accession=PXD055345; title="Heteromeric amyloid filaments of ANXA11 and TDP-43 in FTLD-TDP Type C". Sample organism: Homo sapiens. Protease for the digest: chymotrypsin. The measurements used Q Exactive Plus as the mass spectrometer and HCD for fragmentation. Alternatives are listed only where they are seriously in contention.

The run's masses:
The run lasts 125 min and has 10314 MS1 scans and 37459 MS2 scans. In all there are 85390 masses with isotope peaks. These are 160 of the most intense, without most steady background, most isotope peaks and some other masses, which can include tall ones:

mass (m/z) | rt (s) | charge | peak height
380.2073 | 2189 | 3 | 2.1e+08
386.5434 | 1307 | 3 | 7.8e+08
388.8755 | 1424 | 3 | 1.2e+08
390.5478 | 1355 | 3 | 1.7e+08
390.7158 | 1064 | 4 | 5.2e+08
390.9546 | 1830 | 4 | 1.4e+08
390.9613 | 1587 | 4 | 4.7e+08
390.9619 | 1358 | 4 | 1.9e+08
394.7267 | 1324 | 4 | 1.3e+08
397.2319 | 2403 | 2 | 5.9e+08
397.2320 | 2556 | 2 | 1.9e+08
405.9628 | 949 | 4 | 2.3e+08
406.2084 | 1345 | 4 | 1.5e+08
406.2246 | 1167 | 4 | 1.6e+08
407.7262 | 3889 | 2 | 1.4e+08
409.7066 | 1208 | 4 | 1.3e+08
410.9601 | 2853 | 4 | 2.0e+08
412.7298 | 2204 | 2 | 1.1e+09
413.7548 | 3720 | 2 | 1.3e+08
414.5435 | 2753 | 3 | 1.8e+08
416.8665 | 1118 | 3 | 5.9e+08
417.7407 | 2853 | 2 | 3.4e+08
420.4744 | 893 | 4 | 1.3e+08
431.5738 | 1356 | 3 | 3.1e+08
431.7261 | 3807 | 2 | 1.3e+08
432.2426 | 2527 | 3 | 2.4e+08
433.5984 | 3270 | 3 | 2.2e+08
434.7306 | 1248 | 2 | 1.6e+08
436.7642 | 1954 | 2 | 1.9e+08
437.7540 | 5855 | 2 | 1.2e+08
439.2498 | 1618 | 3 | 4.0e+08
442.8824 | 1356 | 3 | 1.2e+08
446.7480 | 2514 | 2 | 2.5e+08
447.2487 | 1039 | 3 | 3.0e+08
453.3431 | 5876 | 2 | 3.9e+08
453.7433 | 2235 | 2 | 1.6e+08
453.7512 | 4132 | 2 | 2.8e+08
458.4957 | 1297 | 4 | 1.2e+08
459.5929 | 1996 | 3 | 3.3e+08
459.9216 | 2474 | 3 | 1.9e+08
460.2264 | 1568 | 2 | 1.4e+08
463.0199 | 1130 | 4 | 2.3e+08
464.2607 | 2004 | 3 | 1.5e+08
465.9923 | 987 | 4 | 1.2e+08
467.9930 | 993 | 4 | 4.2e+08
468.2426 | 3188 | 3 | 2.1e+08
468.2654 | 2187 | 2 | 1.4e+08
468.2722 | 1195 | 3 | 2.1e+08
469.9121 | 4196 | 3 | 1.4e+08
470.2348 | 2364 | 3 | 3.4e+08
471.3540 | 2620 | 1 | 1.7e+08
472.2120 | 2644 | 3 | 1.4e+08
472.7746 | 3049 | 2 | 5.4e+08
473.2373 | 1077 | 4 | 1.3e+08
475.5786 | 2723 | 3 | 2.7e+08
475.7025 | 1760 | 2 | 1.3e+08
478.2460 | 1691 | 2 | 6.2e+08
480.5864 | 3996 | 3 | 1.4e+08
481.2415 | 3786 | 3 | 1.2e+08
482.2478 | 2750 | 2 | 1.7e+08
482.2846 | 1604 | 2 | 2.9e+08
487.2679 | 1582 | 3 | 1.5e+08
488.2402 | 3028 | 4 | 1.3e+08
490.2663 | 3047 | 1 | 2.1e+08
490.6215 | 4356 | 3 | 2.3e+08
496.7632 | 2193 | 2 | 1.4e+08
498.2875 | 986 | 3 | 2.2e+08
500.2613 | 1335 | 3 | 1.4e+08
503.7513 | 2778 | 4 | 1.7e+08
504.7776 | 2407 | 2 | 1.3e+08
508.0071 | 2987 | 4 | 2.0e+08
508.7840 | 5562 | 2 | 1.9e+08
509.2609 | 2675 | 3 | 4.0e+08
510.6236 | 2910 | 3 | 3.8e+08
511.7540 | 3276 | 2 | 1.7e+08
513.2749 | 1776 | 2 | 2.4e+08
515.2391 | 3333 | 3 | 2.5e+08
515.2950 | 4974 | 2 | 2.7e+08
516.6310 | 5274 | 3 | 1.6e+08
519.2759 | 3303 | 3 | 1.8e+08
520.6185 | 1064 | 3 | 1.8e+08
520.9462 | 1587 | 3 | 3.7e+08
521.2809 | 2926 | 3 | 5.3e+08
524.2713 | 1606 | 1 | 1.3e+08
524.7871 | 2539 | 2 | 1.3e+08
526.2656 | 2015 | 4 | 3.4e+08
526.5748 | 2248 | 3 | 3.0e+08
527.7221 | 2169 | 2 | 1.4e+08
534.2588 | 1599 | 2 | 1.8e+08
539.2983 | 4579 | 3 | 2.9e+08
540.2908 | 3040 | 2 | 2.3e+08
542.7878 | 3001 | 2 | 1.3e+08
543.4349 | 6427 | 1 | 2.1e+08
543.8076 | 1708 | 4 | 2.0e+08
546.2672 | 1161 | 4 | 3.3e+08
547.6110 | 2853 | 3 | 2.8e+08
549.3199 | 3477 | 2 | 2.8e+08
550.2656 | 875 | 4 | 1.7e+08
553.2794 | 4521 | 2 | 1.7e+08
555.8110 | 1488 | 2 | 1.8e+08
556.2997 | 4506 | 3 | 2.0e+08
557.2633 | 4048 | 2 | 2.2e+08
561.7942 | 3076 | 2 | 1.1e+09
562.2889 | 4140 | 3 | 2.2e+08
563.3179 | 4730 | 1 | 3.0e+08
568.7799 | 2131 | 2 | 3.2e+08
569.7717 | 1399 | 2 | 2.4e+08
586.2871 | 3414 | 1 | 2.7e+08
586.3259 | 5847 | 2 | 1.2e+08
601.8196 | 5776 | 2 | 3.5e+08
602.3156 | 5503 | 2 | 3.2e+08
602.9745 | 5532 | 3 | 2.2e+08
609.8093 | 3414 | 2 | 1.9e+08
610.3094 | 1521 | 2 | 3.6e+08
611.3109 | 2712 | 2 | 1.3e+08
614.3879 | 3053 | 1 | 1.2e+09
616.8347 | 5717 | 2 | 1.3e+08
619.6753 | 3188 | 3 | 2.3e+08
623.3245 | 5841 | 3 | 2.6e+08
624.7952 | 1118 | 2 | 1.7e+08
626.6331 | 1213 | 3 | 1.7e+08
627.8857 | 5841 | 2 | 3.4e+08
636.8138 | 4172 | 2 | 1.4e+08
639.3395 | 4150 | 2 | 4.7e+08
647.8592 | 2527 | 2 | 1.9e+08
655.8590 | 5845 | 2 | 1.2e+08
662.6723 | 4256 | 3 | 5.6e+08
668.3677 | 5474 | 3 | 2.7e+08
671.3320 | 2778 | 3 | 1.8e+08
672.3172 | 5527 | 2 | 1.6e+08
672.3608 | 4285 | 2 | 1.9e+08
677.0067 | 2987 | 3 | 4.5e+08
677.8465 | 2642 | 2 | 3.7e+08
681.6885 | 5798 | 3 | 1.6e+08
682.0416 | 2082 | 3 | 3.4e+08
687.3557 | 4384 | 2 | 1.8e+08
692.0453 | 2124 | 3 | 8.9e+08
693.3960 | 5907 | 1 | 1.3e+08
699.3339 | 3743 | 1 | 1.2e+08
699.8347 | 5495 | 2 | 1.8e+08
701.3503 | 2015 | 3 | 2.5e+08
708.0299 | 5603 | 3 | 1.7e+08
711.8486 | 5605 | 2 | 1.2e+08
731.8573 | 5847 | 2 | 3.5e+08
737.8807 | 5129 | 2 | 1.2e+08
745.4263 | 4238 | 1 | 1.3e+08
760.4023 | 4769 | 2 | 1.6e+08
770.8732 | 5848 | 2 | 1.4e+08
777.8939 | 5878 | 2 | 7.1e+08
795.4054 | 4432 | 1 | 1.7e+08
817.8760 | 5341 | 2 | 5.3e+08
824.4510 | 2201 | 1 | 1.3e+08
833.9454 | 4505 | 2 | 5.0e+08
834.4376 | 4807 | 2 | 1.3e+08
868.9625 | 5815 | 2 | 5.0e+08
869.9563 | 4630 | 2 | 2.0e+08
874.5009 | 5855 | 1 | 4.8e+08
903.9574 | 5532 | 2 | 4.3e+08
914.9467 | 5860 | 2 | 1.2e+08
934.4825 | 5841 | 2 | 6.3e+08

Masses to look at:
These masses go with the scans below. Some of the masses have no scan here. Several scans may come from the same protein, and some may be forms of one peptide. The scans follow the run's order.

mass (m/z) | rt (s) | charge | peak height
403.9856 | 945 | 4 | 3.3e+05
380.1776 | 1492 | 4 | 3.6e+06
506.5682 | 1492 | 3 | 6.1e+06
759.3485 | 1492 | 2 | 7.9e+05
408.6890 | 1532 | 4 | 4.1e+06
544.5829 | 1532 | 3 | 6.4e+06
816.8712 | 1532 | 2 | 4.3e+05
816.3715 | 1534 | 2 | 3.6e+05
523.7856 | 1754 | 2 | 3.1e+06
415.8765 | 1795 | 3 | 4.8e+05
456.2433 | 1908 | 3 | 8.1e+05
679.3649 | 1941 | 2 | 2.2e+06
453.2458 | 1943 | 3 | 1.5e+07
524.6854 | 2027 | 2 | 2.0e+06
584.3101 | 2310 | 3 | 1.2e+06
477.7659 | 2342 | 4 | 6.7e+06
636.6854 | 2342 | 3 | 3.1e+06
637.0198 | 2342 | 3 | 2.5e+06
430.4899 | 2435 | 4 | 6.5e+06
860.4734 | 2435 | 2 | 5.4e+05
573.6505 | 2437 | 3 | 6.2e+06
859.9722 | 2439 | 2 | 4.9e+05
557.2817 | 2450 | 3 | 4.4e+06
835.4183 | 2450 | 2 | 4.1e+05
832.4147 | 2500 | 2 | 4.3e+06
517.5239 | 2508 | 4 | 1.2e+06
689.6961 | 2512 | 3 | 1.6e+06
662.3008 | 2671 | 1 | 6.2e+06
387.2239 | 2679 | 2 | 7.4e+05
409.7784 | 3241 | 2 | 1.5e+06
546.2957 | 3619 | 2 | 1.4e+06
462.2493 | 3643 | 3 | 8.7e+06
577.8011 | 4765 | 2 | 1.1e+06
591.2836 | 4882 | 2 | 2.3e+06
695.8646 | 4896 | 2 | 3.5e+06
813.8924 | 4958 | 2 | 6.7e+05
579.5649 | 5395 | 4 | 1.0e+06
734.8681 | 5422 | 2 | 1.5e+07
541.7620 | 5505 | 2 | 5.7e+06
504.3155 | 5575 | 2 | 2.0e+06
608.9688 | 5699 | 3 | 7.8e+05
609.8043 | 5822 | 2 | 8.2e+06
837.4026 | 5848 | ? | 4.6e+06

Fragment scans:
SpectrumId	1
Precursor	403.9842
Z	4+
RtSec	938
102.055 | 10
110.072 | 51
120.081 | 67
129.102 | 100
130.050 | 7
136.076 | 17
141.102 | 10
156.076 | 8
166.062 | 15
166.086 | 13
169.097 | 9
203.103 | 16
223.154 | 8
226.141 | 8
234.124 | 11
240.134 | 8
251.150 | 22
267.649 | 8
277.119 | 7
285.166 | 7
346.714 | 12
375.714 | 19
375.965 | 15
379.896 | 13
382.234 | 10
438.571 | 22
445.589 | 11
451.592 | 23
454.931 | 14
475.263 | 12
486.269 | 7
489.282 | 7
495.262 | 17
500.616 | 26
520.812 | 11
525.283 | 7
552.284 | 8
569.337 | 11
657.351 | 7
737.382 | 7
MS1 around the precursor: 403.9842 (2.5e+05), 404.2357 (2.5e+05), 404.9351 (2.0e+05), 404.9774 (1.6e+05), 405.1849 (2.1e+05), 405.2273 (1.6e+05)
Possible peptides:
1) IHGKKAGLAADKKEF (high, 90%)
Marked peaks: 102.055 (imm. E) | 110.072 (imm. H) | 120.081 (imm. F) | 166.086 (y1) | 223.154 (a2) | 251.150 (b2) | 267.649 (y4-NH3++) | 277.119 (y2-H2O) | 346.714 (b7++) | 375.714 (y14++++) | 375.965 (y14++++ M+1) | 454.931 (y13+++) | 500.616 (y14+++) | 525.283 (y10++) | 737.382 (y6)

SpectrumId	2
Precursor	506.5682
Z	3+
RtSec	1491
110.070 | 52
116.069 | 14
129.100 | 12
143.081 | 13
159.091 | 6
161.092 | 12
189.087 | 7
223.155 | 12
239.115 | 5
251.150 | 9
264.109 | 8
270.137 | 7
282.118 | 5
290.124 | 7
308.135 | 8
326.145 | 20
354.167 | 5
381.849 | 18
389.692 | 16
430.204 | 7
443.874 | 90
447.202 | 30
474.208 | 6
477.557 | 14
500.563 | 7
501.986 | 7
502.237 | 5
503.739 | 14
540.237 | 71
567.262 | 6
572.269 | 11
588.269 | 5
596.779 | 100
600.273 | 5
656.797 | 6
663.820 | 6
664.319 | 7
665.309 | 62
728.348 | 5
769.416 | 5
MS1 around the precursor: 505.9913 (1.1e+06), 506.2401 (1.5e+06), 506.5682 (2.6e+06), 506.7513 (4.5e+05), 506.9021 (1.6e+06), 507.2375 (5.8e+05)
Possible peptides:
1) STHIGEDRC(cam)RTW (high, 90%)
Marked peaks: 110.070 (imm. H) | 159.091 (imm. W) | 161.092 (a2) | 189.087 (b2) | 223.155 (internal HI-CO) | 239.115 (internal TH) | 251.150 (internal HI) | 308.135 (b3-H2O) | 326.145 (b3) | 389.692 (y5++) | 443.874 (y10+++) | 447.202 (y6++) | 477.557 (y11+++) | 500.563 (precursor-H2O+++) | 540.237 (y8++) | 588.269 (y9-NH3++) | 596.779 (y9++) | 656.797 (y10-NH3++) | 665.309 (y10++)

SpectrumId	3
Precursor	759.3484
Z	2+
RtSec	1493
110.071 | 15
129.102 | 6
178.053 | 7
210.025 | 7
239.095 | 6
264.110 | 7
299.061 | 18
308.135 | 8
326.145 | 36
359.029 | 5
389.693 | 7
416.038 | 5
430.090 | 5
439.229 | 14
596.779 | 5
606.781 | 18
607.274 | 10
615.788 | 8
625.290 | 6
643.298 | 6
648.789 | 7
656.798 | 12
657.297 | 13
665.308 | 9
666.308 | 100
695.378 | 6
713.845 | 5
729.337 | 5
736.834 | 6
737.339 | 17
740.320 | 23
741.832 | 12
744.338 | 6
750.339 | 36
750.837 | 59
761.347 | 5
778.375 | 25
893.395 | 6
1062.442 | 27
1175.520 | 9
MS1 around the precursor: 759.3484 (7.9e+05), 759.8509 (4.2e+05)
The same neutral mass as scan 2, in a different charge state and at about the same time. The peaks in common include scan 2's b3, y9++ and y10++.
Possible peptides:
1) STHIGEDRC(cam)RTW (very high, 99%)
Marked peaks: 110.071 (imm. H) | 308.135 (b3-H2O) | 326.145 (b3) | 439.229 (b4) | 596.779 (y9++) | 606.781 (b10++) | 625.290 (b6) | 648.789 (b11-NH3++) | 656.798 (y10-NH3++) | 657.297 (b11++) | 665.308 (y10++) | 740.320 (b7) | 750.339 (precursor-H2O++) | 750.837 (precursor-NH3++) | 761.347 (y5-NH3) | 778.375 (y5) | 893.395 (y6) | 1062.442 (y8-NH3) | 1175.520 (y9-NH3)

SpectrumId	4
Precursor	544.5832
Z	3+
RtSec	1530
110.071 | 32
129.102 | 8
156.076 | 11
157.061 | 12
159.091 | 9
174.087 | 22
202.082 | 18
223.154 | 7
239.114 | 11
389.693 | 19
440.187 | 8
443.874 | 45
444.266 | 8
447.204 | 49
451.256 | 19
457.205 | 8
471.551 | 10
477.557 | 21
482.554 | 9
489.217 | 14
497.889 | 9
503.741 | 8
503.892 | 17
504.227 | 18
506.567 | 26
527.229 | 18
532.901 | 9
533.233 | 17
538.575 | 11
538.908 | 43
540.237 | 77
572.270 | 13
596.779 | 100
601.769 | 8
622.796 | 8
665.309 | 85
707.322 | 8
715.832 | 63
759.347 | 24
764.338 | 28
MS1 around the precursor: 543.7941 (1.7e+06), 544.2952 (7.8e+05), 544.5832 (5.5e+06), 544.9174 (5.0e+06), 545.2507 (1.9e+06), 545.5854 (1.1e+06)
Against scan 2, this peptide measures about 114.05 Da heavier. Recurring here: that scan's y5++, y6++, y8++, y9++, y10++, y10+++ and y11+++. Moved by the same mass: that scan's b3 to 440.187 (b4 here).
Possible peptides:
1) NSTHIGEDRC(cam)RTW (very high, 99%)
Marked peaks: 110.071 (imm. H) | 159.091 (imm. W) | 174.087 (a2) | 202.082 (b2) | 239.114 (internal TH) | 389.693 (y5++) | 440.187 (b4) | 443.874 (y10+++) | 447.204 (y6++) | 477.557 (y11+++) | 506.567 (y12+++) | 538.575 (precursor-H2O+++) | 538.908 (precursor-NH3+++) | 540.237 (y8++) | 596.779 (y9++) | 665.309 (y10++) | 707.322 (y11-NH3++) | 715.832 (y11++) | 759.347 (y12++)

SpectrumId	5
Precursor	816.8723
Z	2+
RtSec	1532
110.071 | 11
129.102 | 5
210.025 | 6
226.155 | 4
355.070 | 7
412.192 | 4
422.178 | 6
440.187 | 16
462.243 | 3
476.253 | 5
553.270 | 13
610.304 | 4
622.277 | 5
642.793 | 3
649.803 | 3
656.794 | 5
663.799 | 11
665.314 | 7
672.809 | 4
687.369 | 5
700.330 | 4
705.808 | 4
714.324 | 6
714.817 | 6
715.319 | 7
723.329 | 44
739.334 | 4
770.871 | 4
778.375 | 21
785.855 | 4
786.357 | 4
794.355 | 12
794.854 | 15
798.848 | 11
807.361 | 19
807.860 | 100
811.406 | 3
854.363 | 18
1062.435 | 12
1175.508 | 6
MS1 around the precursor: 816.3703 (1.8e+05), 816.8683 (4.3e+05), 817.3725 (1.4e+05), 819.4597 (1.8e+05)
Possible peptides:
1) NSTHIGEDRC(cam)RTW via the M+1 peak (very high, 99%)
Marked peaks: 110.071 (imm. H) | 412.192 (a4) | 422.178 (b4-H2O) | 440.187 (b4) | 462.243 (y3) | 553.270 (b5) | 622.277 (y4) | 656.794 (y10-NH3++) | 663.799 (b11++) | 665.314 (y10++) | 705.808 (b12-NH3++) | 714.324 (b12++) | 739.334 (b7) | 778.375 (y5) | 807.361 (precursor-H2O++) | 807.860 (precursor-NH3++) | 854.363 (b8) | 1062.435 (y8-NH3)

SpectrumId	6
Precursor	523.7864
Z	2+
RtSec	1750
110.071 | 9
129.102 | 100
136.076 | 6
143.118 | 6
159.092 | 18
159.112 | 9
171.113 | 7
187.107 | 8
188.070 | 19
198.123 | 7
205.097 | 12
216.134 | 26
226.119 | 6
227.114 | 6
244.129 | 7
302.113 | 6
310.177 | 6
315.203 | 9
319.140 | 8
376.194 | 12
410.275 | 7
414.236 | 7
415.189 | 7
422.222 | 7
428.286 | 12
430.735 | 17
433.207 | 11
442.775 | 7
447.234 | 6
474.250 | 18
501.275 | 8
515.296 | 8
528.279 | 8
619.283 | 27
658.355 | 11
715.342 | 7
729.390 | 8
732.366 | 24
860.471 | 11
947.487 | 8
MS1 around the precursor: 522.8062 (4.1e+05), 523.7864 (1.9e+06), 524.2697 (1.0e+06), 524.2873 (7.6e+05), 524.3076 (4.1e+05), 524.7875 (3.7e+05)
Possible peptides:
1) VSKIGDKNW (very high, 99%)
Marked peaks: 143.118 (internal IG-CO) | 159.092 (imm. W) | 159.112 (a2) | 171.113 (internal IG) | 187.107 (b2) | 198.123 (internal SK-H2O) | 205.097 (y1) | 216.134 (internal SK) | 244.129 (internal DK) | 302.113 (y2-NH3) | 315.203 (b3) | 319.140 (y2) | 410.275 (b4-H2O) | 414.236 (internal KIGD) | 422.222 (y7-NH3++) | 428.286 (b4) | 430.735 (y7++) | 447.234 (y3) | 474.250 (y8++) | 619.283 (y5) | 715.342 (y6-NH3) | 732.366 (y6) | 947.487 (y8)

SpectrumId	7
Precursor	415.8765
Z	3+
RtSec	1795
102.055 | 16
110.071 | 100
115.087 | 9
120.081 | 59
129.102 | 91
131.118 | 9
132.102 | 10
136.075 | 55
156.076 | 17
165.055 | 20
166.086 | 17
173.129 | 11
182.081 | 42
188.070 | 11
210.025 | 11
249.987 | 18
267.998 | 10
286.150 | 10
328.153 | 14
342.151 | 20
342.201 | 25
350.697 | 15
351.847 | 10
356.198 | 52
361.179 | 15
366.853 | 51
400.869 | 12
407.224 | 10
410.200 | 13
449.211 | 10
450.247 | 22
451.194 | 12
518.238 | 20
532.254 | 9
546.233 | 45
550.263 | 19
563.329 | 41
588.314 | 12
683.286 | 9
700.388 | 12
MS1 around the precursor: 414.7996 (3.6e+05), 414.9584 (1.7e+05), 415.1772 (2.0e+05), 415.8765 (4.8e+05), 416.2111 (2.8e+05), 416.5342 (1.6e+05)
Possible peptides:
1) REMEHLRQF (very high, 99%)
Marked peaks: 102.055 (imm. E) | 110.071 (imm. H) | 120.081 (imm. F) | 166.086 (y1) | 286.150 (b2) | 342.151 (b5++) | 350.697 (y5++) | 410.200 (precursor-NH3+++) | 450.247 (y3) | 518.238 (a4) | 532.254 (b8-NH3++) | 546.233 (b4) | 563.329 (y4) | 683.286 (b5) | 700.388 (y5)

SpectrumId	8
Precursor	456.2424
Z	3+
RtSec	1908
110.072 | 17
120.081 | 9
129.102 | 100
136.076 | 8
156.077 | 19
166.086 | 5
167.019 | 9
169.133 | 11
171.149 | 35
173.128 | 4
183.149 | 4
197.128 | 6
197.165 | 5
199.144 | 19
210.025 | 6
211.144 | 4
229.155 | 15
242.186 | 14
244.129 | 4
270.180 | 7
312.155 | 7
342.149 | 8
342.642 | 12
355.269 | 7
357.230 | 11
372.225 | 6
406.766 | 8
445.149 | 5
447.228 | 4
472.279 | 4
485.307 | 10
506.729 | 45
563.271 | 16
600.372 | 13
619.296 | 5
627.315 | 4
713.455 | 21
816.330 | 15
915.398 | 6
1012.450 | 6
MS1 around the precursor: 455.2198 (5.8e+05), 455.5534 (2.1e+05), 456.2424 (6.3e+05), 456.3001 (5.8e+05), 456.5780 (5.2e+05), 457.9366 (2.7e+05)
Possible peptides:
1) LKLPVDQKC(cam)EH (very high, 99%)
Marked peaks: 110.072 (imm. H) | 156.077 (y1) | 169.133 (b3-H2O++) | 242.186 (b2) | 312.155 (internal PVD) | 342.149 (y5-H2O++) | 342.642 (y5-NH3++) | 355.269 (b3) | 445.149 (y3) | 506.729 (y8++) | 563.271 (y9++) | 627.315 (y10++) | 816.330 (y6) | 915.398 (y7) | 1012.450 (y8)

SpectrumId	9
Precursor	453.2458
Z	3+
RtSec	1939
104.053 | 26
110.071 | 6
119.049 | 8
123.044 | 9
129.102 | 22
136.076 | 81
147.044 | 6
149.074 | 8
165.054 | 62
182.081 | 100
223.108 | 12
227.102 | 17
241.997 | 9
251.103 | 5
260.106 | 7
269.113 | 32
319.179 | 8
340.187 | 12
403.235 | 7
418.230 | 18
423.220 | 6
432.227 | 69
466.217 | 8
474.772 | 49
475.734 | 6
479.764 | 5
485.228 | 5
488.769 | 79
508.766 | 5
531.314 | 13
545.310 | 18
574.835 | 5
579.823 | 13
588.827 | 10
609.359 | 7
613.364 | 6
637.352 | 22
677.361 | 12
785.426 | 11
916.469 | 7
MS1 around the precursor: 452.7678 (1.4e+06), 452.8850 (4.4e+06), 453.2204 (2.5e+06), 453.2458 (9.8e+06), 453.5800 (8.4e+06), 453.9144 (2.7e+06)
Possible peptides:
1) RKQSHPEIISY (very high, 99%)
Marked peaks: 110.071 (imm. H) | 136.076 (imm. Y) | 182.081 (y1) | 227.102 (internal PE) | 251.103 (y2-H2O) | 269.113 (y2) | 319.179 (b5++) | 340.187 (internal PEI) | 423.220 (b7-H2O++) | 432.227 (b7++) | 479.764 (b8-H2O++) | 488.769 (b8++) | 545.310 (b9++) | 579.823 (b10-H2O++) | 588.827 (b10++) | 609.359 (a5) | 637.352 (b5)

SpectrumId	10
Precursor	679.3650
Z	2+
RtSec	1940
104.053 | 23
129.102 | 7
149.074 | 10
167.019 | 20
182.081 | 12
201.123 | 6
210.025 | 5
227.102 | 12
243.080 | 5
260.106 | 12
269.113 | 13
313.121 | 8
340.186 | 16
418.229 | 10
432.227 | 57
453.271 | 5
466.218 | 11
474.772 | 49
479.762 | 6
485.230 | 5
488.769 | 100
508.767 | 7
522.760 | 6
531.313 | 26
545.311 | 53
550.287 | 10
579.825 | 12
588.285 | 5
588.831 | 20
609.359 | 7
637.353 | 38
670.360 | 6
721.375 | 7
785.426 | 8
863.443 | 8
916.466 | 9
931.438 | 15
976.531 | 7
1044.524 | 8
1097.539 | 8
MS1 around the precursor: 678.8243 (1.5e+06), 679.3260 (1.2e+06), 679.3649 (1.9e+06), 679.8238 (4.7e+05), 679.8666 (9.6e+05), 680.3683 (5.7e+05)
Same neutral mass as scan 9, in a different charge state and at about the same time. The peaks in common include that scan's b5, b7++, b8++, b9++, b10++, y1 and y2.
Possible peptides:
1) RKQSHPEIISY (very high, 99%)
Marked peaks: 182.081 (y1) | 201.123 (internal IS) | 227.102 (internal PE) | 269.113 (y2) | 340.186 (internal PEI) | 432.227 (b7++) | 453.271 (internal PEII) | 479.762 (b8-H2O++) | 488.769 (b8++) | 545.311 (b9++) | 579.825 (b10-H2O++) | 588.831 (b10++) | 609.359 (a5) | 637.353 (b5) | 670.360 (precursor-H2O++) | 721.375 (y6) | 863.443 (b7) | 976.531 (b8)

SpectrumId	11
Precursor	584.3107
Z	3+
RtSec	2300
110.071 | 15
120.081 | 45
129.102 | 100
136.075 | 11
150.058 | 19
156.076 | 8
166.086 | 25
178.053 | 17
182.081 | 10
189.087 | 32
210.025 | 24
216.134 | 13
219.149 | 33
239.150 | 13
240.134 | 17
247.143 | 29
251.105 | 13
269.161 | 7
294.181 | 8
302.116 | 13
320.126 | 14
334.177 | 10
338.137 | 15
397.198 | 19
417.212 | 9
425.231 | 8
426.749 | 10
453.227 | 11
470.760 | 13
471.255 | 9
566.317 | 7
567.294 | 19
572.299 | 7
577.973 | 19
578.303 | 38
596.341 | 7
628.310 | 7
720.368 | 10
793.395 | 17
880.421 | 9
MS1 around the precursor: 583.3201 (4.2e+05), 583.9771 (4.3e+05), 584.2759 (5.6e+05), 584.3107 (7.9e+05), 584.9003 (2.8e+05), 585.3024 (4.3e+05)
Possible peptides:
1) QKIKDEKSPEWSKF via the M+1 peak (high, 90%)
Marked peaks: 120.081 (b2-H2O++) | 166.086 (y1) | 239.150 (b2-H2O) | 240.134 (b2-NH3) | 294.181 (y2) | 397.198 (y6++) | 426.749 (b7-H2O++) | 470.760 (b8-NH3++) | 567.294 (y4) | 577.973 (precursor-H2O+++) | 578.303 (precursor-NH3+++) | 596.341 (b5-NH3) | 628.310 (internal PEWSK) | 720.368 (b12-NH3++) | 793.395 (y6) | 880.421 (y7)

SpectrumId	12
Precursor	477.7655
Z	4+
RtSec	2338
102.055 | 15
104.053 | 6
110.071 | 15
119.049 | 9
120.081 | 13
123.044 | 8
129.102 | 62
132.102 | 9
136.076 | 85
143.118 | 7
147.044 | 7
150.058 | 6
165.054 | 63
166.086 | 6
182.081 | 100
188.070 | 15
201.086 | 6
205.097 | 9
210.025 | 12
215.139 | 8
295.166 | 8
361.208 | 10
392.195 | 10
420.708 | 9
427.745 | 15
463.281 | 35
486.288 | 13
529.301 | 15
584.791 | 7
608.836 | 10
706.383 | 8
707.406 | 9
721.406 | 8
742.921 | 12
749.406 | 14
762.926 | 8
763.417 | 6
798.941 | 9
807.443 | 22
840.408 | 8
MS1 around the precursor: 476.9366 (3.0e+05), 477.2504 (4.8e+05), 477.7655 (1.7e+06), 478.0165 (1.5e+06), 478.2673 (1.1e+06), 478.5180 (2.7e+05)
Possible peptides:
1) KKIGSKENTKEGLAELY (high, 90%)
Marked peaks: 102.055 (imm. E) | 129.102 (b2++) | 136.076 (imm. Y) | 182.081 (y1) | 201.086 (internal AE) | 295.166 (y2) | 707.406 (b13++) | 742.921 (b14++) | 798.941 (b15-NH3++) | 807.443 (b15++)

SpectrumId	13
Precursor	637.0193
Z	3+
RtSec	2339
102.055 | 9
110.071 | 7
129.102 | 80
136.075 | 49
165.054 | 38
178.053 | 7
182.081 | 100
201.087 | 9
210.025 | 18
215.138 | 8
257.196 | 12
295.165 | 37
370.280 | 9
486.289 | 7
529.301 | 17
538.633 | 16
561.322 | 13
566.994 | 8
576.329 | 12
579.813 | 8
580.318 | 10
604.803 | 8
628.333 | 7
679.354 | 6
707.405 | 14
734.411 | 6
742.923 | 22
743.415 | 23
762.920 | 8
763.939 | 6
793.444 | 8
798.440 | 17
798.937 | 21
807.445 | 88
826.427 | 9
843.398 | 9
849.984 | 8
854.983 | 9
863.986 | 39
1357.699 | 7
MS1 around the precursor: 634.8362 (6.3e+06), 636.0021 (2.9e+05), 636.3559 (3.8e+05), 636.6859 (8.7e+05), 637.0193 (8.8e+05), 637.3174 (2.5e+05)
Possible peptides:
1) KKIGSKENTKEGLAELY via the M+1 peak (high, 90%)
Marked peaks: 102.055 (imm. E) | 129.102 (b2++) | 136.075 (imm. Y) | 182.081 (y1) | 201.087 (internal AE) | 257.196 (b2) | 295.165 (y2) | 370.280 (b3) | 707.405 (b13++) | 734.411 (b14-NH3++) | 742.923 (b14++) | 798.440 (b15-H2O++) | 798.937 (b15-NH3++) | 807.445 (b15++) | 826.427 (y15++) | 854.983 (b16-H2O++) | 863.986 (b16++)

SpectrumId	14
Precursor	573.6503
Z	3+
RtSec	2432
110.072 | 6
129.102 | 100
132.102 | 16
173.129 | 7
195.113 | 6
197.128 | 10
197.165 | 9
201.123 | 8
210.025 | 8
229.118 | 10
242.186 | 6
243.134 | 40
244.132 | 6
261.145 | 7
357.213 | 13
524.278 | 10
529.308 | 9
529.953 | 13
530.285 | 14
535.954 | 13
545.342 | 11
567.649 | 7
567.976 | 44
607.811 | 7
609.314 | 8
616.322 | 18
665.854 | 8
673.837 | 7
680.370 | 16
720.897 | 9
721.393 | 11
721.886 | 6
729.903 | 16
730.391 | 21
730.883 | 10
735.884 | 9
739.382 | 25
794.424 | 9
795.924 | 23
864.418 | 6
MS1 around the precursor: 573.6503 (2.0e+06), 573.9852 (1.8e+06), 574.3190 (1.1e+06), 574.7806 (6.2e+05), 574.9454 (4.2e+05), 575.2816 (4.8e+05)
Possible peptides:
1) KLDKIKEC(cam)SEKVEL (very high, 99%)
Marked peaks: 132.102 (y1) | 201.123 (internal LD-CO) | 229.118 (internal LD) | 242.186 (b2) | 243.134 (y2-H2O) | 244.132 (internal DK) | 261.145 (y2) | 357.213 (b3) | 567.649 (precursor-H2O+++) | 567.976 (precursor-NH3+++) | 607.811 (b10-NH3++) | 609.314 (y10-NH3++) | 616.322 (b10++) | 680.370 (b11++) | 720.897 (b12-H2O++) | 721.393 (b12-NH3++) | 729.903 (b12++) | 739.382 (y12++) | 794.424 (b13++) | 795.924 (y13++) | 864.418 (y7)

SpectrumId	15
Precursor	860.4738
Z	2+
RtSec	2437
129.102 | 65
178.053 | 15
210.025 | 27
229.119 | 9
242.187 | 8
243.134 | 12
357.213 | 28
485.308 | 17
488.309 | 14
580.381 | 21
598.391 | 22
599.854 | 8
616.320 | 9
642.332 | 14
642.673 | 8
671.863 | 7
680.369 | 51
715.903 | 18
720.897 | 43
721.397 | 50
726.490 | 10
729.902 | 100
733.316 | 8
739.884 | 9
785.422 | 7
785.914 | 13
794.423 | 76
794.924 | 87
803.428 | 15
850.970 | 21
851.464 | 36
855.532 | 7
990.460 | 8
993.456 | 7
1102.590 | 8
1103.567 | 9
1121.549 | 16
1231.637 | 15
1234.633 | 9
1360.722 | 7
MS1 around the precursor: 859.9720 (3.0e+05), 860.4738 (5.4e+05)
Possible peptides:
1) KLDKIKEC(cam)SEKVEL via the M+1 peak (very high, 99%)
Marked peaks: 229.119 (internal LD) | 242.187 (b2) | 243.134 (y2-H2O) | 357.213 (b3) | 485.308 (b4) | 488.309 (y4) | 580.381 (b5-H2O) | 598.391 (b5) | 616.320 (b10++) | 680.369 (b11++) | 720.897 (b12-H2O++) | 721.397 (b12-H2O++ M+1) | 726.490 (b6) | 729.902 (b12++) | 785.422 (b13-H2O++) | 785.914 (b13-NH3++) | 794.423 (b13++) | 794.924 (b13++ M+1) | 850.970 (precursor-H2O++) | 851.464 (precursor-NH3++) | 855.532 (b7) | 993.456 (y8) | 1102.590 (b9) | 1121.549 (y9) | 1231.637 (b10) | 1234.633 (y10)

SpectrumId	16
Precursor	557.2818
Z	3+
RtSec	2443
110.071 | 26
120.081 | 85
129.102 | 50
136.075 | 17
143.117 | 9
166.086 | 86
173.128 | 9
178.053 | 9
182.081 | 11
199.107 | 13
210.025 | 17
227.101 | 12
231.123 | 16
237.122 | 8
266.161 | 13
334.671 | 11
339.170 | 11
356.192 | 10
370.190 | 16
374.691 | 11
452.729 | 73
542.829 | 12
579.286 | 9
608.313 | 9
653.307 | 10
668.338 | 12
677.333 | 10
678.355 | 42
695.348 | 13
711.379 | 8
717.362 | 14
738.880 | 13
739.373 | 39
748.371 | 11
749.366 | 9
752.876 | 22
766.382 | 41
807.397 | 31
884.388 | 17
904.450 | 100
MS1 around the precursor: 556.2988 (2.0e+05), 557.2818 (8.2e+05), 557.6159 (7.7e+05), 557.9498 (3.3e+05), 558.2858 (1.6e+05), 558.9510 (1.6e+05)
Possible peptides:
1) KHINDSAPEVRDAAF (very high, 99%)
Marked peaks: 110.071 (imm. H) | 120.081 (imm. F) | 166.086 (y1) | 199.107 (internal PE-CO) | 227.101 (internal PE) | 237.122 (y2) | 266.161 (b2) | 339.170 (b6-H2O++) | 374.691 (b7-H2O++) | 452.729 (y8++) | 579.286 (y5) | 608.313 (b5) | 668.338 (internal PEVRDA) | 677.333 (b6-H2O) | 678.355 (y6) | 695.348 (b6) | 717.362 (b13++) | 748.371 (b7-H2O) | 752.876 (b14++) | 766.382 (b7) | 807.397 (y7) | 904.450 (y8)

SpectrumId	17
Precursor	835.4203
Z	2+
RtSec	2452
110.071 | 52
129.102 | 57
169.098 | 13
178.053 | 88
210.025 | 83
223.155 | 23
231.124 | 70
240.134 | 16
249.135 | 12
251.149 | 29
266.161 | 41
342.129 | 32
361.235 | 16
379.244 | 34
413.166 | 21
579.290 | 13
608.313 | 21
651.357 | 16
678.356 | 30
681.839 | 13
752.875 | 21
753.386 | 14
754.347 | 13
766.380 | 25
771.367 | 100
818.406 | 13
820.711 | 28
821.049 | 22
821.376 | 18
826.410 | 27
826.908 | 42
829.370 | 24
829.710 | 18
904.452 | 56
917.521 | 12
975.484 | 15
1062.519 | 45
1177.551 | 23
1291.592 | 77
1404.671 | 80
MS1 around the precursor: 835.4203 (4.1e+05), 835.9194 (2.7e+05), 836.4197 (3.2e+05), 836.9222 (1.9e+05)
The same neutral mass as scan 16, at another charge and at about the same time. Shared peaks include that scan's b2, b5, b7, b14++, y5, y6 and y8.
Possible peptides:
1) KHINDSAPEVRDAAF (very high, 99%)
Marked peaks: 110.071 (imm. H) | 169.098 (internal AP) | 223.155 (internal HI-CO) | 249.135 (b2-NH3) | 251.149 (internal HI) | 266.161 (b2) | 361.235 (b3-H2O) | 379.244 (b3) | 579.290 (y5) | 608.313 (b5) | 678.356 (y6) | 681.839 (b12++) | 752.875 (b14++) | 766.380 (b7) | 771.367 (y14++) | 826.410 (precursor-H2O++) | 826.908 (precursor-NH3++) | 904.452 (y8) | 975.484 (y9) | 1062.519 (y10) | 1177.551 (y11) | 1291.592 (y12) | 1404.671 (y13)

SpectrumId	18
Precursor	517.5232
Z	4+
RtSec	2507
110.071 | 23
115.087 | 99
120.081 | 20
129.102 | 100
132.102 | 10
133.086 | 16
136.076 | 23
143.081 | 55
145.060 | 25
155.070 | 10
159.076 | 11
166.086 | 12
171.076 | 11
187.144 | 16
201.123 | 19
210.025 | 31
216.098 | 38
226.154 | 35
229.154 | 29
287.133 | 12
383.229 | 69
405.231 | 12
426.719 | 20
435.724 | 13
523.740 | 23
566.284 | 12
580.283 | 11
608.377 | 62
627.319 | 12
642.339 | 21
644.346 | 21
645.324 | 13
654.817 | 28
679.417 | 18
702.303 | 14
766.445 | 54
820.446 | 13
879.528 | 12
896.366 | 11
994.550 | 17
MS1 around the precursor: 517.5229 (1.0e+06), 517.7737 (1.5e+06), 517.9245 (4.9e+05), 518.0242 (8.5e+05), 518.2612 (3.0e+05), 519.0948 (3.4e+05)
Possible peptides:
1) AASGAAGDKDTKDISAPKPGPL (high, 90%)
Marked peaks: 115.087 (a2) | 132.102 (y1) | 143.081 (b2) | 145.060 (internal SG) | 159.076 (internal AS) | 201.123 (internal IS) | 216.098 (internal ASG) | 226.154 (internal PK) | 229.154 (y2) | 287.133 (b4) | 383.229 (y4) | 608.377 (y6) | 642.339 (y20+++) | 679.417 (y7) | 766.445 (y8) | 879.528 (y9) | 994.550 (y10)

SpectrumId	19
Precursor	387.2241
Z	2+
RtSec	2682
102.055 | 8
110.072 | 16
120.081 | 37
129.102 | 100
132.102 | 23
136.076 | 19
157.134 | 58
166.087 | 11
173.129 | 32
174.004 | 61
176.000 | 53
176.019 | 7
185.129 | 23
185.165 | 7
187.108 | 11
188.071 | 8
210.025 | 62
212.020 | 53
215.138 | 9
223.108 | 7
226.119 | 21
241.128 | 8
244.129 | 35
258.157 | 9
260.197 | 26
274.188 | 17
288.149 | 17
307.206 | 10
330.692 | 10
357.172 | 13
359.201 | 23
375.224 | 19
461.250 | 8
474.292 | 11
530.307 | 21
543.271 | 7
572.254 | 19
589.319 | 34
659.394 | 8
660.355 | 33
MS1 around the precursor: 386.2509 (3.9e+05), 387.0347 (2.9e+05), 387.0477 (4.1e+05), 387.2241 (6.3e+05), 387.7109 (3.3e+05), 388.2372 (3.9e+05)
Possible peptides:
1) LADVDKL (very high, 99%)
Marked peaks: 132.102 (y1) | 157.134 (a2) | 185.129 (b2) | 260.197 (y2) | 375.224 (y3) | 474.292 (y4) | 589.319 (y5) | 660.355 (y6)

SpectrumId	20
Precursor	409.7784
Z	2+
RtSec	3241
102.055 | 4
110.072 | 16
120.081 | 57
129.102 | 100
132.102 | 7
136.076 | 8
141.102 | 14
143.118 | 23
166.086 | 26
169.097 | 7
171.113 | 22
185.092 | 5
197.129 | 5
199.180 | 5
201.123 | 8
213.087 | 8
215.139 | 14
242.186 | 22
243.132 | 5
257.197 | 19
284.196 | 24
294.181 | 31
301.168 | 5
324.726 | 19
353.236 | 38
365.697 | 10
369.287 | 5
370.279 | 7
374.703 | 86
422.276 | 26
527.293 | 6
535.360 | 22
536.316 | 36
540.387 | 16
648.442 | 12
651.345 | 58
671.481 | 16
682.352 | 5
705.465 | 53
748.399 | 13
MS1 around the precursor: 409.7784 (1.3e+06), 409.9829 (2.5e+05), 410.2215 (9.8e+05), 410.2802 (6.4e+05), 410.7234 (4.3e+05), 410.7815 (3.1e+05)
Possible peptides:
1) LGLIKKF (high, 95%)
Marked peaks: 120.081 (imm. F) | 143.118 (a2) | 166.086 (y1) | 171.113 (b2) | 242.186 (internal IK) | 257.197 (internal KK) | 284.196 (b3) | 294.181 (y2) | 324.726 (y5++) | 353.236 (y6++) | 370.279 (internal IKK) | 422.276 (y3) | 535.360 (y4) | 648.442 (y5) | 705.465 (y6)

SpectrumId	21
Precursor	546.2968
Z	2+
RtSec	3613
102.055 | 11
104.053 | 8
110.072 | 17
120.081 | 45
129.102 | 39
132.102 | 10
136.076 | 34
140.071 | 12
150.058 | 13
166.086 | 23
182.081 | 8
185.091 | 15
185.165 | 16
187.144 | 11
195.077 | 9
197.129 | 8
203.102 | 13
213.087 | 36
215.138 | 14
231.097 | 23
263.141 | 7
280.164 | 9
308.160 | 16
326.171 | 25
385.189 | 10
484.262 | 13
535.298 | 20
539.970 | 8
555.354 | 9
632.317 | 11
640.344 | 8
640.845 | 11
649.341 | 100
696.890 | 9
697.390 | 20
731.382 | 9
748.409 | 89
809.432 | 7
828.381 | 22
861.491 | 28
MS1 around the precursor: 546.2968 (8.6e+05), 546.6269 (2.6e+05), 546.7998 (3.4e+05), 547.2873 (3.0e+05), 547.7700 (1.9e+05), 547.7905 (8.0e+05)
Possible peptides:
1) ETIVNNRVF (very high, 99%)
Marked peaks: 102.055 (a1) | 120.081 (imm. F) | 166.086 (y1) | 187.144 (internal TI-CO) | 197.129 (internal TI-H2O) | 203.102 (a2) | 213.087 (b2-H2O) | 215.138 (internal TI) | 231.097 (b2) | 326.171 (b3-H2O) | 484.262 (internal VNNR) | 535.298 (y4) | 632.317 (y5-NH3) | 649.341 (y5) | 731.382 (y6-NH3) | 748.409 (y6) | 809.432 (b7-H2O) | 861.491 (y7)

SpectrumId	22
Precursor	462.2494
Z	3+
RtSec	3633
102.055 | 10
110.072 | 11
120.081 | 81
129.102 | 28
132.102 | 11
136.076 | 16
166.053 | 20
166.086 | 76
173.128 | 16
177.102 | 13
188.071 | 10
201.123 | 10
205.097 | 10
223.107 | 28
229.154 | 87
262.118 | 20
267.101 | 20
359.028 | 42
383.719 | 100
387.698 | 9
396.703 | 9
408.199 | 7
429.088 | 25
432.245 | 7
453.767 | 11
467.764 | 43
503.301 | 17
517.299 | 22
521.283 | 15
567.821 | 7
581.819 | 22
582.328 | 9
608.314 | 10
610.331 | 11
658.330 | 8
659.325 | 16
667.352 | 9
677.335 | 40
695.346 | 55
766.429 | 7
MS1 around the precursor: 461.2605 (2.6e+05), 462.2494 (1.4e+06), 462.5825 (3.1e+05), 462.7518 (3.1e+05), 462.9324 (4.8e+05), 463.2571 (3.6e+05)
Possible peptides:
1) RRPQIDPAVEGF (very high, 99%)
Marked peaks: 102.055 (imm. E) | 120.081 (imm. F) | 166.086 (y1) | 205.097 (y2-H2O) | 223.107 (y2) | 383.719 (b6++) | 432.245 (b7++) | 467.764 (b8++) | 517.299 (b9++) | 581.819 (b10++) | 610.331 (b11++) | 766.429 (b6)

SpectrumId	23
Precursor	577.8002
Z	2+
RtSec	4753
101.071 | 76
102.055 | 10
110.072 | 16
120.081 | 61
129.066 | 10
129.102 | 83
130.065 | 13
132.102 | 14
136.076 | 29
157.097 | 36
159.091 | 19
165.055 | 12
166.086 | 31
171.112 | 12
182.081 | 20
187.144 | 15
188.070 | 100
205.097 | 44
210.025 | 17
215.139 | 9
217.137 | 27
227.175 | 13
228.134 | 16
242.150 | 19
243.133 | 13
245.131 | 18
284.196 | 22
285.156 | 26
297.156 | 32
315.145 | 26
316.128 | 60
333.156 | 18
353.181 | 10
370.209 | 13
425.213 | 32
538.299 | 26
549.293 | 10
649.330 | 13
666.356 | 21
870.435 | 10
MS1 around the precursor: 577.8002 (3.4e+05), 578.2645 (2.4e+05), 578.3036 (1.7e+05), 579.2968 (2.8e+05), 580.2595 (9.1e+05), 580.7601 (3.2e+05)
Possible peptides:
1) GVQPAQQLQW (high, 90%)
Marked peaks: 101.071 (imm. Q) | 129.102 (a2) | 157.097 (b2) | 159.091 (imm. W) | 205.097 (y1) | 285.156 (b3) | 297.156 (internal QPA) | 315.145 (y2-H2O) | 316.128 (y2-NH3) | 333.156 (y2) | 370.209 (internal QQL) | 425.213 (internal QPAQ) | 538.299 (internal PAQQL) | 666.356 (internal PAQQLQ)

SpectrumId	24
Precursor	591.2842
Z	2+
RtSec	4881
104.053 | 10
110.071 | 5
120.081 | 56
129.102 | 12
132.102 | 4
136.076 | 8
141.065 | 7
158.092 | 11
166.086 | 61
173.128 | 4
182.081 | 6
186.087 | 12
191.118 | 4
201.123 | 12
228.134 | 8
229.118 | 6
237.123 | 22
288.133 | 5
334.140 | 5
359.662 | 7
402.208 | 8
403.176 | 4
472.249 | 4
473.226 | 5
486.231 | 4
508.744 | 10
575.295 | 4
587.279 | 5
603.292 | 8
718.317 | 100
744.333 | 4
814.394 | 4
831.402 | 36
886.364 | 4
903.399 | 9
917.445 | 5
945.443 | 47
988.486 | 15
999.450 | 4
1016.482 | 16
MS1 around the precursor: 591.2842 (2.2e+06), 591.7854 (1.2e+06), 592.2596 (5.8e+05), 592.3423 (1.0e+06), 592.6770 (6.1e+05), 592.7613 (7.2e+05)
Possible peptides:
1) MDRSLDINAF (very high, 99%)
Marked peaks: 104.053 (imm. M) | 120.081 (imm. F) | 158.092 (internal NA-CO) | 166.086 (y1) | 173.128 (internal SL-CO) | 186.087 (internal NA) | 201.123 (internal SL) | 228.134 (internal IN) | 229.118 (internal LD) | 237.123 (y2) | 334.140 (y3-NH3) | 359.662 (b6++) | 403.176 (b3) | 472.249 (internal DRSL) | 473.226 (b8++) | 508.744 (b9++) | 575.295 (a5) | 603.292 (b5) | 718.317 (b6) | 831.402 (b7) | 917.445 (a8) | 945.443 (b8) | 988.486 (a9) | 999.450 (b9-NH3) | 1016.482 (b9)

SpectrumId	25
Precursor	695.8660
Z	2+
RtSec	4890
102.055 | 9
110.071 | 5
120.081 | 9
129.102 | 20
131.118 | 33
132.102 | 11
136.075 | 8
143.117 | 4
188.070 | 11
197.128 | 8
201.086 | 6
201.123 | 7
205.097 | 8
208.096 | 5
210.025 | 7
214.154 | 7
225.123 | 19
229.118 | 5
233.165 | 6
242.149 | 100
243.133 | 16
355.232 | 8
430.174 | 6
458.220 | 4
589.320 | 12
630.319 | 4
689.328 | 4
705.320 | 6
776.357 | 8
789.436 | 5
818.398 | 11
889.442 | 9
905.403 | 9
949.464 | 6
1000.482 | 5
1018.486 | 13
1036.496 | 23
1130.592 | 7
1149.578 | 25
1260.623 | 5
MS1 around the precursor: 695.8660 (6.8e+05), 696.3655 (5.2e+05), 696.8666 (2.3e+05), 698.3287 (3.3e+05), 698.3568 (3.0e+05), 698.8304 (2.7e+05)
Possible peptides:
1) LQISC(cam)SLKEAEL (very high, 99%)
Marked peaks: 102.055 (imm. E) | 132.102 (y1) | 201.086 (internal EA) | 201.123 (internal IS) | 214.154 (a2) | 225.123 (b2-NH3) | 242.149 (b2) | 243.133 (y2-H2O) | 355.232 (b3) | 589.320 (y5) | 630.319 (b11++) | 689.328 (b6) | 789.436 (y7) | 949.464 (y8) | 1018.486 (y9-H2O) | 1036.496 (y9) | 1130.592 (b10) | 1149.578 (y10) | 1260.623 (y11-NH3)

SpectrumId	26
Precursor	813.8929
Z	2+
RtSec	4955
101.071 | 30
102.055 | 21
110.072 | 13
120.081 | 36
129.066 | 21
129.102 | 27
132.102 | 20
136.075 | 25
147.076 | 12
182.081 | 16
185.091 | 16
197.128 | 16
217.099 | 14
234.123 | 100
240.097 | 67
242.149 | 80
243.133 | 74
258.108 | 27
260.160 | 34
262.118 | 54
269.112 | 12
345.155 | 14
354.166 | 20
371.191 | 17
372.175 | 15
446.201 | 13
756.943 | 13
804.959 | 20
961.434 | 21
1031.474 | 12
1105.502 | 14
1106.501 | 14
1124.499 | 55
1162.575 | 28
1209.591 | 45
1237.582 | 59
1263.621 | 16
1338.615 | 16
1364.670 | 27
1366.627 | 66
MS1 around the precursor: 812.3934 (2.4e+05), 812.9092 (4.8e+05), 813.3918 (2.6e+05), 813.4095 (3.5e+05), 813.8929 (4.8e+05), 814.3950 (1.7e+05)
Possible peptides:
1) NFTTPRDEYIEQL via the M+1 peak (very high, 99%)
Marked peaks: 101.071 (imm. Q) | 102.055 (imm. E) | 120.081 (imm. F) | 132.102 (y1) | 136.075 (imm. Y) | 234.123 (a2) | 240.097 (internal EQ-H2O) | 242.149 (y2-H2O) | 243.133 (y2-NH3) | 258.108 (internal EQ) | 260.160 (y2) | 262.118 (b2) | 345.155 (b3-H2O) | 371.191 (y3-H2O) | 372.175 (y3-NH3) | 446.201 (b4-H2O) | 961.434 (b8) | 1124.499 (b9) | 1162.575 (y9) | 1209.591 (a10) | 1237.582 (b10) | 1263.621 (y10) | 1364.670 (y11) | 1366.627 (b11)

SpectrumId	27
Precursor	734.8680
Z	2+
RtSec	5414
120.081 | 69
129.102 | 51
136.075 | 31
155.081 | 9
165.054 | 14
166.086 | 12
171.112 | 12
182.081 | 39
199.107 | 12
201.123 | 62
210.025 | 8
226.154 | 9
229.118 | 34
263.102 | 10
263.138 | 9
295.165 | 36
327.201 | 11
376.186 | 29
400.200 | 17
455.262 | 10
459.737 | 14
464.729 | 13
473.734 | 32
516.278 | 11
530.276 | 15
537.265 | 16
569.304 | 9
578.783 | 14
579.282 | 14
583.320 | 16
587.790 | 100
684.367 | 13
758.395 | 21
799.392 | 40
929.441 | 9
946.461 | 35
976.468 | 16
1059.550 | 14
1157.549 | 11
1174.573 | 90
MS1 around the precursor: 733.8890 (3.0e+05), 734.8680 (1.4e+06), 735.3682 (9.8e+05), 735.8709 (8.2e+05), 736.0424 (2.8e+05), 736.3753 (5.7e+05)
Possible peptides:
1) TPKQQTDFLDIY (very high, 99%)
Marked peaks: 120.081 (imm. F) | 136.075 (imm. Y) | 171.112 (a2) | 182.081 (y1) | 199.107 (b2) | 201.123 (internal LD-CO) | 226.154 (internal PK) | 229.118 (internal LD) | 263.102 (internal DF) | 295.165 (y2) | 327.201 (b3) | 376.186 (internal DFL) | 400.200 (b7++) | 455.262 (b4) | 464.729 (b8-H2O++) | 473.734 (b8++) | 530.276 (b9++) | 578.783 (b10-H2O++) | 579.282 (b10-NH3++) | 583.320 (b5) | 587.790 (b10++) | 684.367 (b6) | 799.392 (b7) | 929.441 (b8-NH3) | 946.461 (b8) | 1059.550 (b9) | 1157.549 (b10-NH3) | 1174.573 (b10)

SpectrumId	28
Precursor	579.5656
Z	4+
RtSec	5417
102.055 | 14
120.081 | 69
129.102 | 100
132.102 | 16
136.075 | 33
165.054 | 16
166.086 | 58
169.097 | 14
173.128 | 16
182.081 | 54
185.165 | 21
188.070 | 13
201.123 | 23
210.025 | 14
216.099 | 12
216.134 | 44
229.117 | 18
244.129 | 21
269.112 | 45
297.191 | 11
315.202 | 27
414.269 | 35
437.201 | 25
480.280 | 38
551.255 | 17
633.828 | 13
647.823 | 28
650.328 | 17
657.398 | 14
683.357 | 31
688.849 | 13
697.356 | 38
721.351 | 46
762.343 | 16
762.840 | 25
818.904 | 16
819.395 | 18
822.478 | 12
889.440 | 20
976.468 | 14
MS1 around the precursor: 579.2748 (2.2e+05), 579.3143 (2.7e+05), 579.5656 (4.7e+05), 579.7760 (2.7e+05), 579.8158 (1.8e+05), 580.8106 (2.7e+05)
Possible peptides:
1) VENAHVAGKTTGEVVSGVVSKVF via the M+1 peak (high, 90%)
Marked peaks: 102.055 (imm. E) | 120.081 (imm. F) | 166.086 (y1) | 201.123 (a2) | 229.117 (b2) | 244.129 (internal VSG) | 297.191 (internal VSK-H2O) | 315.202 (internal VSK) | 414.269 (internal VVSK) | 480.280 (y4) | 551.255 (b5) | 647.823 (b13++) | 650.328 (b6) | 688.849 (b14-NH3++) | 697.356 (b14++) | 822.478 (y8) | 889.440 (b9-NH3)

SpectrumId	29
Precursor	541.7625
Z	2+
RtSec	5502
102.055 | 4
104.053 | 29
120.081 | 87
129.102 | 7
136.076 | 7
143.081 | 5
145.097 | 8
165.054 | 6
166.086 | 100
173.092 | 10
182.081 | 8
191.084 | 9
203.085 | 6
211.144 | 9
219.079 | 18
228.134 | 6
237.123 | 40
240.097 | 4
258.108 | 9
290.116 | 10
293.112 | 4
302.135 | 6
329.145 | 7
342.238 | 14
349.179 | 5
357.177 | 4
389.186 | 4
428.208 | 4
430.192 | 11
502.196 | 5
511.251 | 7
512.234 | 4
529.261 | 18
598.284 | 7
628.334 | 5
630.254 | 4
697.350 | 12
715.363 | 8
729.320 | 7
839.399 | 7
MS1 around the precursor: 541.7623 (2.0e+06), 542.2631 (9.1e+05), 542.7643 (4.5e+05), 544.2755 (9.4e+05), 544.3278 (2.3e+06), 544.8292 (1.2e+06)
Possible peptides:
1) TAEQVVSMAF (very high, 99%)
Marked peaks: 102.055 (imm. E) | 104.053 (imm. M) | 120.081 (imm. F) | 145.097 (a2) | 166.086 (y1) | 173.092 (b2) | 191.084 (internal SM-CO) | 203.085 (internal MA) | 219.079 (internal SM) | 228.134 (internal QV) | 237.123 (y2) | 240.097 (internal EQ-H2O) | 258.108 (internal EQ) | 290.116 (internal SMA) | 302.135 (b3) | 329.145 (internal AEQ) | 357.177 (internal EQV) | 389.186 (internal VSMA) | 430.192 (b4) | 511.251 (b5-H2O) | 512.234 (b5-NH3) | 529.261 (b5) | 628.334 (b6) | 697.350 (b7-H2O) | 715.363 (b7)

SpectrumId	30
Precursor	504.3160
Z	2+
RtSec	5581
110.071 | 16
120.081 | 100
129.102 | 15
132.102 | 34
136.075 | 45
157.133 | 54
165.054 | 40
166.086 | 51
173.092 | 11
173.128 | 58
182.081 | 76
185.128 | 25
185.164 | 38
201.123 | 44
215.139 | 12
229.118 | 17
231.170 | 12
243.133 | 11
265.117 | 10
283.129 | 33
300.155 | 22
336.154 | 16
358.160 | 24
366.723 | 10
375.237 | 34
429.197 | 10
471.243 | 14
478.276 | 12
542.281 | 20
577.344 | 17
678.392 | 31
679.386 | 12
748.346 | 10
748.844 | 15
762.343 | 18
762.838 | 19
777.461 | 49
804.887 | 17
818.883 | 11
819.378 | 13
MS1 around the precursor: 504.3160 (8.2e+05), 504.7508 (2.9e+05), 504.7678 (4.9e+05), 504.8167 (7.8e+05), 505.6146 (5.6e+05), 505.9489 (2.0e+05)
Possible peptides:
1) SLLLHNVVL (high, 95%)
Marked peaks: 110.071 (imm. H) | 132.102 (y1) | 173.128 (a2) | 201.123 (b2) | 231.170 (y2) | 478.276 (internal LLHN) | 678.392 (b6) | 777.461 (b7)

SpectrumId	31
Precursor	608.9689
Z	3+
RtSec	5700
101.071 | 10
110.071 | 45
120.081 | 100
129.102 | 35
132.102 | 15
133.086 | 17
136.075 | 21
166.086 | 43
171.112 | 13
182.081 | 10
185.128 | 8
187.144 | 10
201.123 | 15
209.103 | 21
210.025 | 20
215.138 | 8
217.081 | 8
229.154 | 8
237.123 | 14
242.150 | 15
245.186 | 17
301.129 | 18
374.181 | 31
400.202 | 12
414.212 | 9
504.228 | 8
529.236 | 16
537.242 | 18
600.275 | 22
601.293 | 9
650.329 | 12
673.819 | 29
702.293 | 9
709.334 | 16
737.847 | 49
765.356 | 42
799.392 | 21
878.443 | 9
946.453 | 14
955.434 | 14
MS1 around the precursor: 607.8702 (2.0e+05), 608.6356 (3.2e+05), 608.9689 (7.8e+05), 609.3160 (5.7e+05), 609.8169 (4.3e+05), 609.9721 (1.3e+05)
Possible peptides:
1) TPKQQTDFLDIYHAF via the M+1 peak (very high, 99%)
Marked peaks: 101.071 (imm. Q) | 110.071 (imm. H) | 120.081 (imm. F) | 136.075 (imm. Y) | 166.086 (y1) | 171.112 (a2) | 209.103 (internal HA) | 217.081 (internal TD) | 237.123 (y2) | 301.129 (internal YH) | 374.181 (y3) | 400.202 (b7++) | 414.212 (internal IYH) | 529.236 (internal DIYH) | 537.242 (y4) | 650.329 (y5) | 765.356 (y6) | 799.392 (b7) | 878.443 (y7) | 946.453 (b8)

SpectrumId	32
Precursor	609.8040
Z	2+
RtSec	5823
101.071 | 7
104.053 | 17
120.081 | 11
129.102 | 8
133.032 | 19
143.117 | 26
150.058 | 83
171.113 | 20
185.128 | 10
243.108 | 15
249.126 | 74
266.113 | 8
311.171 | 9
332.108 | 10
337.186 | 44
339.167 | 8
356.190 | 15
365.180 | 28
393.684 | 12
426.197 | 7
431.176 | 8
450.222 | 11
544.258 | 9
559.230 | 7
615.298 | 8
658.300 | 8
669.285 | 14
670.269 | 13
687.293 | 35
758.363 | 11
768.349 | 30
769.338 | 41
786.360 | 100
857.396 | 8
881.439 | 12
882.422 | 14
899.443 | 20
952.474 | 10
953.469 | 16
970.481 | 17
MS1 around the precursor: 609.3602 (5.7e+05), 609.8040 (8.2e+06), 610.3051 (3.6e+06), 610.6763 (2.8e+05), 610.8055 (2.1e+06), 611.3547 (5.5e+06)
Possible peptides:
1) QNISEDVLAVM (very high, 99%)
Marked peaks: 101.071 (a1) | 104.053 (imm. M) | 143.117 (internal AV-CO) | 150.058 (y1) | 171.113 (internal AV) | 185.128 (internal LA) | 243.108 (b2) | 249.126 (y2) | 332.108 (internal SED) | 339.167 (b3-NH3) | 356.190 (b3) | 426.197 (b4-NH3) | 431.176 (internal SEDV) | 669.285 (b6-H2O) | 670.269 (b6-NH3) | 687.293 (b6) | 758.363 (a7) | 768.349 (b7-H2O) | 769.338 (b7-NH3) | 786.360 (b7) | 881.439 (b8-H2O) | 882.422 (b8-NH3) | 899.443 (b8) | 952.474 (b9-H2O) | 970.481 (b9)

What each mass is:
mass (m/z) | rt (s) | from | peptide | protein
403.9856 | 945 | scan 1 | IHGKKAGLAADKKEF | CKAP5
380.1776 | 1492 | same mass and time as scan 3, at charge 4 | STHIGEDRC(cam)RTW | LETMD1
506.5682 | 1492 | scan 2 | STHIGEDRC(cam)RTW | LETMD1
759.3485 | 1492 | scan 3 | STHIGEDRC(cam)RTW | LETMD1
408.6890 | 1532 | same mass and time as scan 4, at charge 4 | NSTHIGEDRC(cam)RTW | LETMD1
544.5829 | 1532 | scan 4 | NSTHIGEDRC(cam)RTW | LETMD1
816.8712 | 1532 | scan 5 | NSTHIGEDRC(cam)RTW via the M+1 peak | LETMD1
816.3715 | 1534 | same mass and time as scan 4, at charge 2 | NSTHIGEDRC(cam)RTW | LETMD1
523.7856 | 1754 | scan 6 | VSKIGDKNW | CKAP5
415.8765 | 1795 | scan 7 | REMEHLRQF | LETMD1
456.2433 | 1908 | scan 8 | LKLPVDQKC(cam)EH | CKAP5
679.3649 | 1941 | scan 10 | RKQSHPEIISY | LETMD1
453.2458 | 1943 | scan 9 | RKQSHPEIISY | LETMD1
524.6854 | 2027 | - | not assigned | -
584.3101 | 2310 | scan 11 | QKIKDEKSPEWSKF via the M+1 peak | CKAP5
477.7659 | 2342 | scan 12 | KKIGSKENTKEGLAELY | CKAP5
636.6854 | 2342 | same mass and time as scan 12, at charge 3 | KKIGSKENTKEGLAELY | CKAP5
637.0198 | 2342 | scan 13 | KKIGSKENTKEGLAELY via the M+1 peak | CKAP5
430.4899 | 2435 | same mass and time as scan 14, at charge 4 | KLDKIKEC(cam)SEKVEL | CKAP5
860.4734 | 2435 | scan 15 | KLDKIKEC(cam)SEKVEL via the M+1 peak | CKAP5
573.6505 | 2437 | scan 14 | KLDKIKEC(cam)SEKVEL | CKAP5
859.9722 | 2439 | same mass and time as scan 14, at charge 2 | KLDKIKEC(cam)SEKVEL | CKAP5
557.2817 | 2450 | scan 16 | KHINDSAPEVRDAAF | CKAP5
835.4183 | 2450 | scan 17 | KHINDSAPEVRDAAF | CKAP5
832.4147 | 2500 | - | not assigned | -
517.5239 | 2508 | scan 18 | AASGAAGDKDTKDISAPKPGPL | CKAP5
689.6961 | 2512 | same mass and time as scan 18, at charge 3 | AASGAAGDKDTKDISAPKPGPL | CKAP5
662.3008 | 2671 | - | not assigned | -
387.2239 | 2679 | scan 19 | LADVDKL | CKAP5
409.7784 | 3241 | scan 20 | LGLIKKF | CKAP5
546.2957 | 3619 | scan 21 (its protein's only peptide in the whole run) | ETIVNNRVF | GNA13 (rests on one peptide)
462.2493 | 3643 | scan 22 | RRPQIDPAVEGF | SMAP2
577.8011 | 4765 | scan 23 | GVQPAQQLQW | SMAP2
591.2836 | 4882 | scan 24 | MDRSLDINAF | SMAP2
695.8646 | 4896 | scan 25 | LQISC(cam)SLKEAEL | LETMD1
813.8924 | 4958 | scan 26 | NFTTPRDEYIEQL via the M+1 peak | CKAP5
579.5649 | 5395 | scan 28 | VENAHVAGKTTGEVVSGVVSKVF via the M+1 peak | CKAP5
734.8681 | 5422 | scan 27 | TPKQQTDFLDIY | LETMD1
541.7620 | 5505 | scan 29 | TAEQVVSMAF | CKAP5
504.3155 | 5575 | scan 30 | SLLLHNVVL | LETMD1
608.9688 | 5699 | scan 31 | TPKQQTDFLDIYHAF via the M+1 peak | LETMD1
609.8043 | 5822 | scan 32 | QNISEDVLAVM | CKAP5
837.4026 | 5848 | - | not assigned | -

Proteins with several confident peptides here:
- Scans 1, 6, 8, 11, 12, 13, 14, 15, 16, 17, 18, 19, 20, 26, 28, 29 and 32: 14 peptides of Cytoskeleton-associated protein 5 (CKAP5, Q14008). These scans cover residues 8-18, 36-56, 76-98, 395-405, 446-460, 479-514, 522-543, 715-724, 866-874, 1184-1196 and 1838-1854 of its 2032 residues.
- Scans 2, 3, 4, 5, 7, 9, 10, 25, 27, 30 and 31: 8 peptides of LETM1 domain-containing protein 1 (LETMD1, Q6P1Q0). These scans cover residues 123-131, 172-197, 313-325 and 330-350 of its 360 residues.
- Scans 22, 23 and 24: 3 peptides of Stromal membrane-associated protein 2 (SMAP2, Q8WU79). These scans cover residues 102-113, 124-133 and 375-384 of its 429 residues.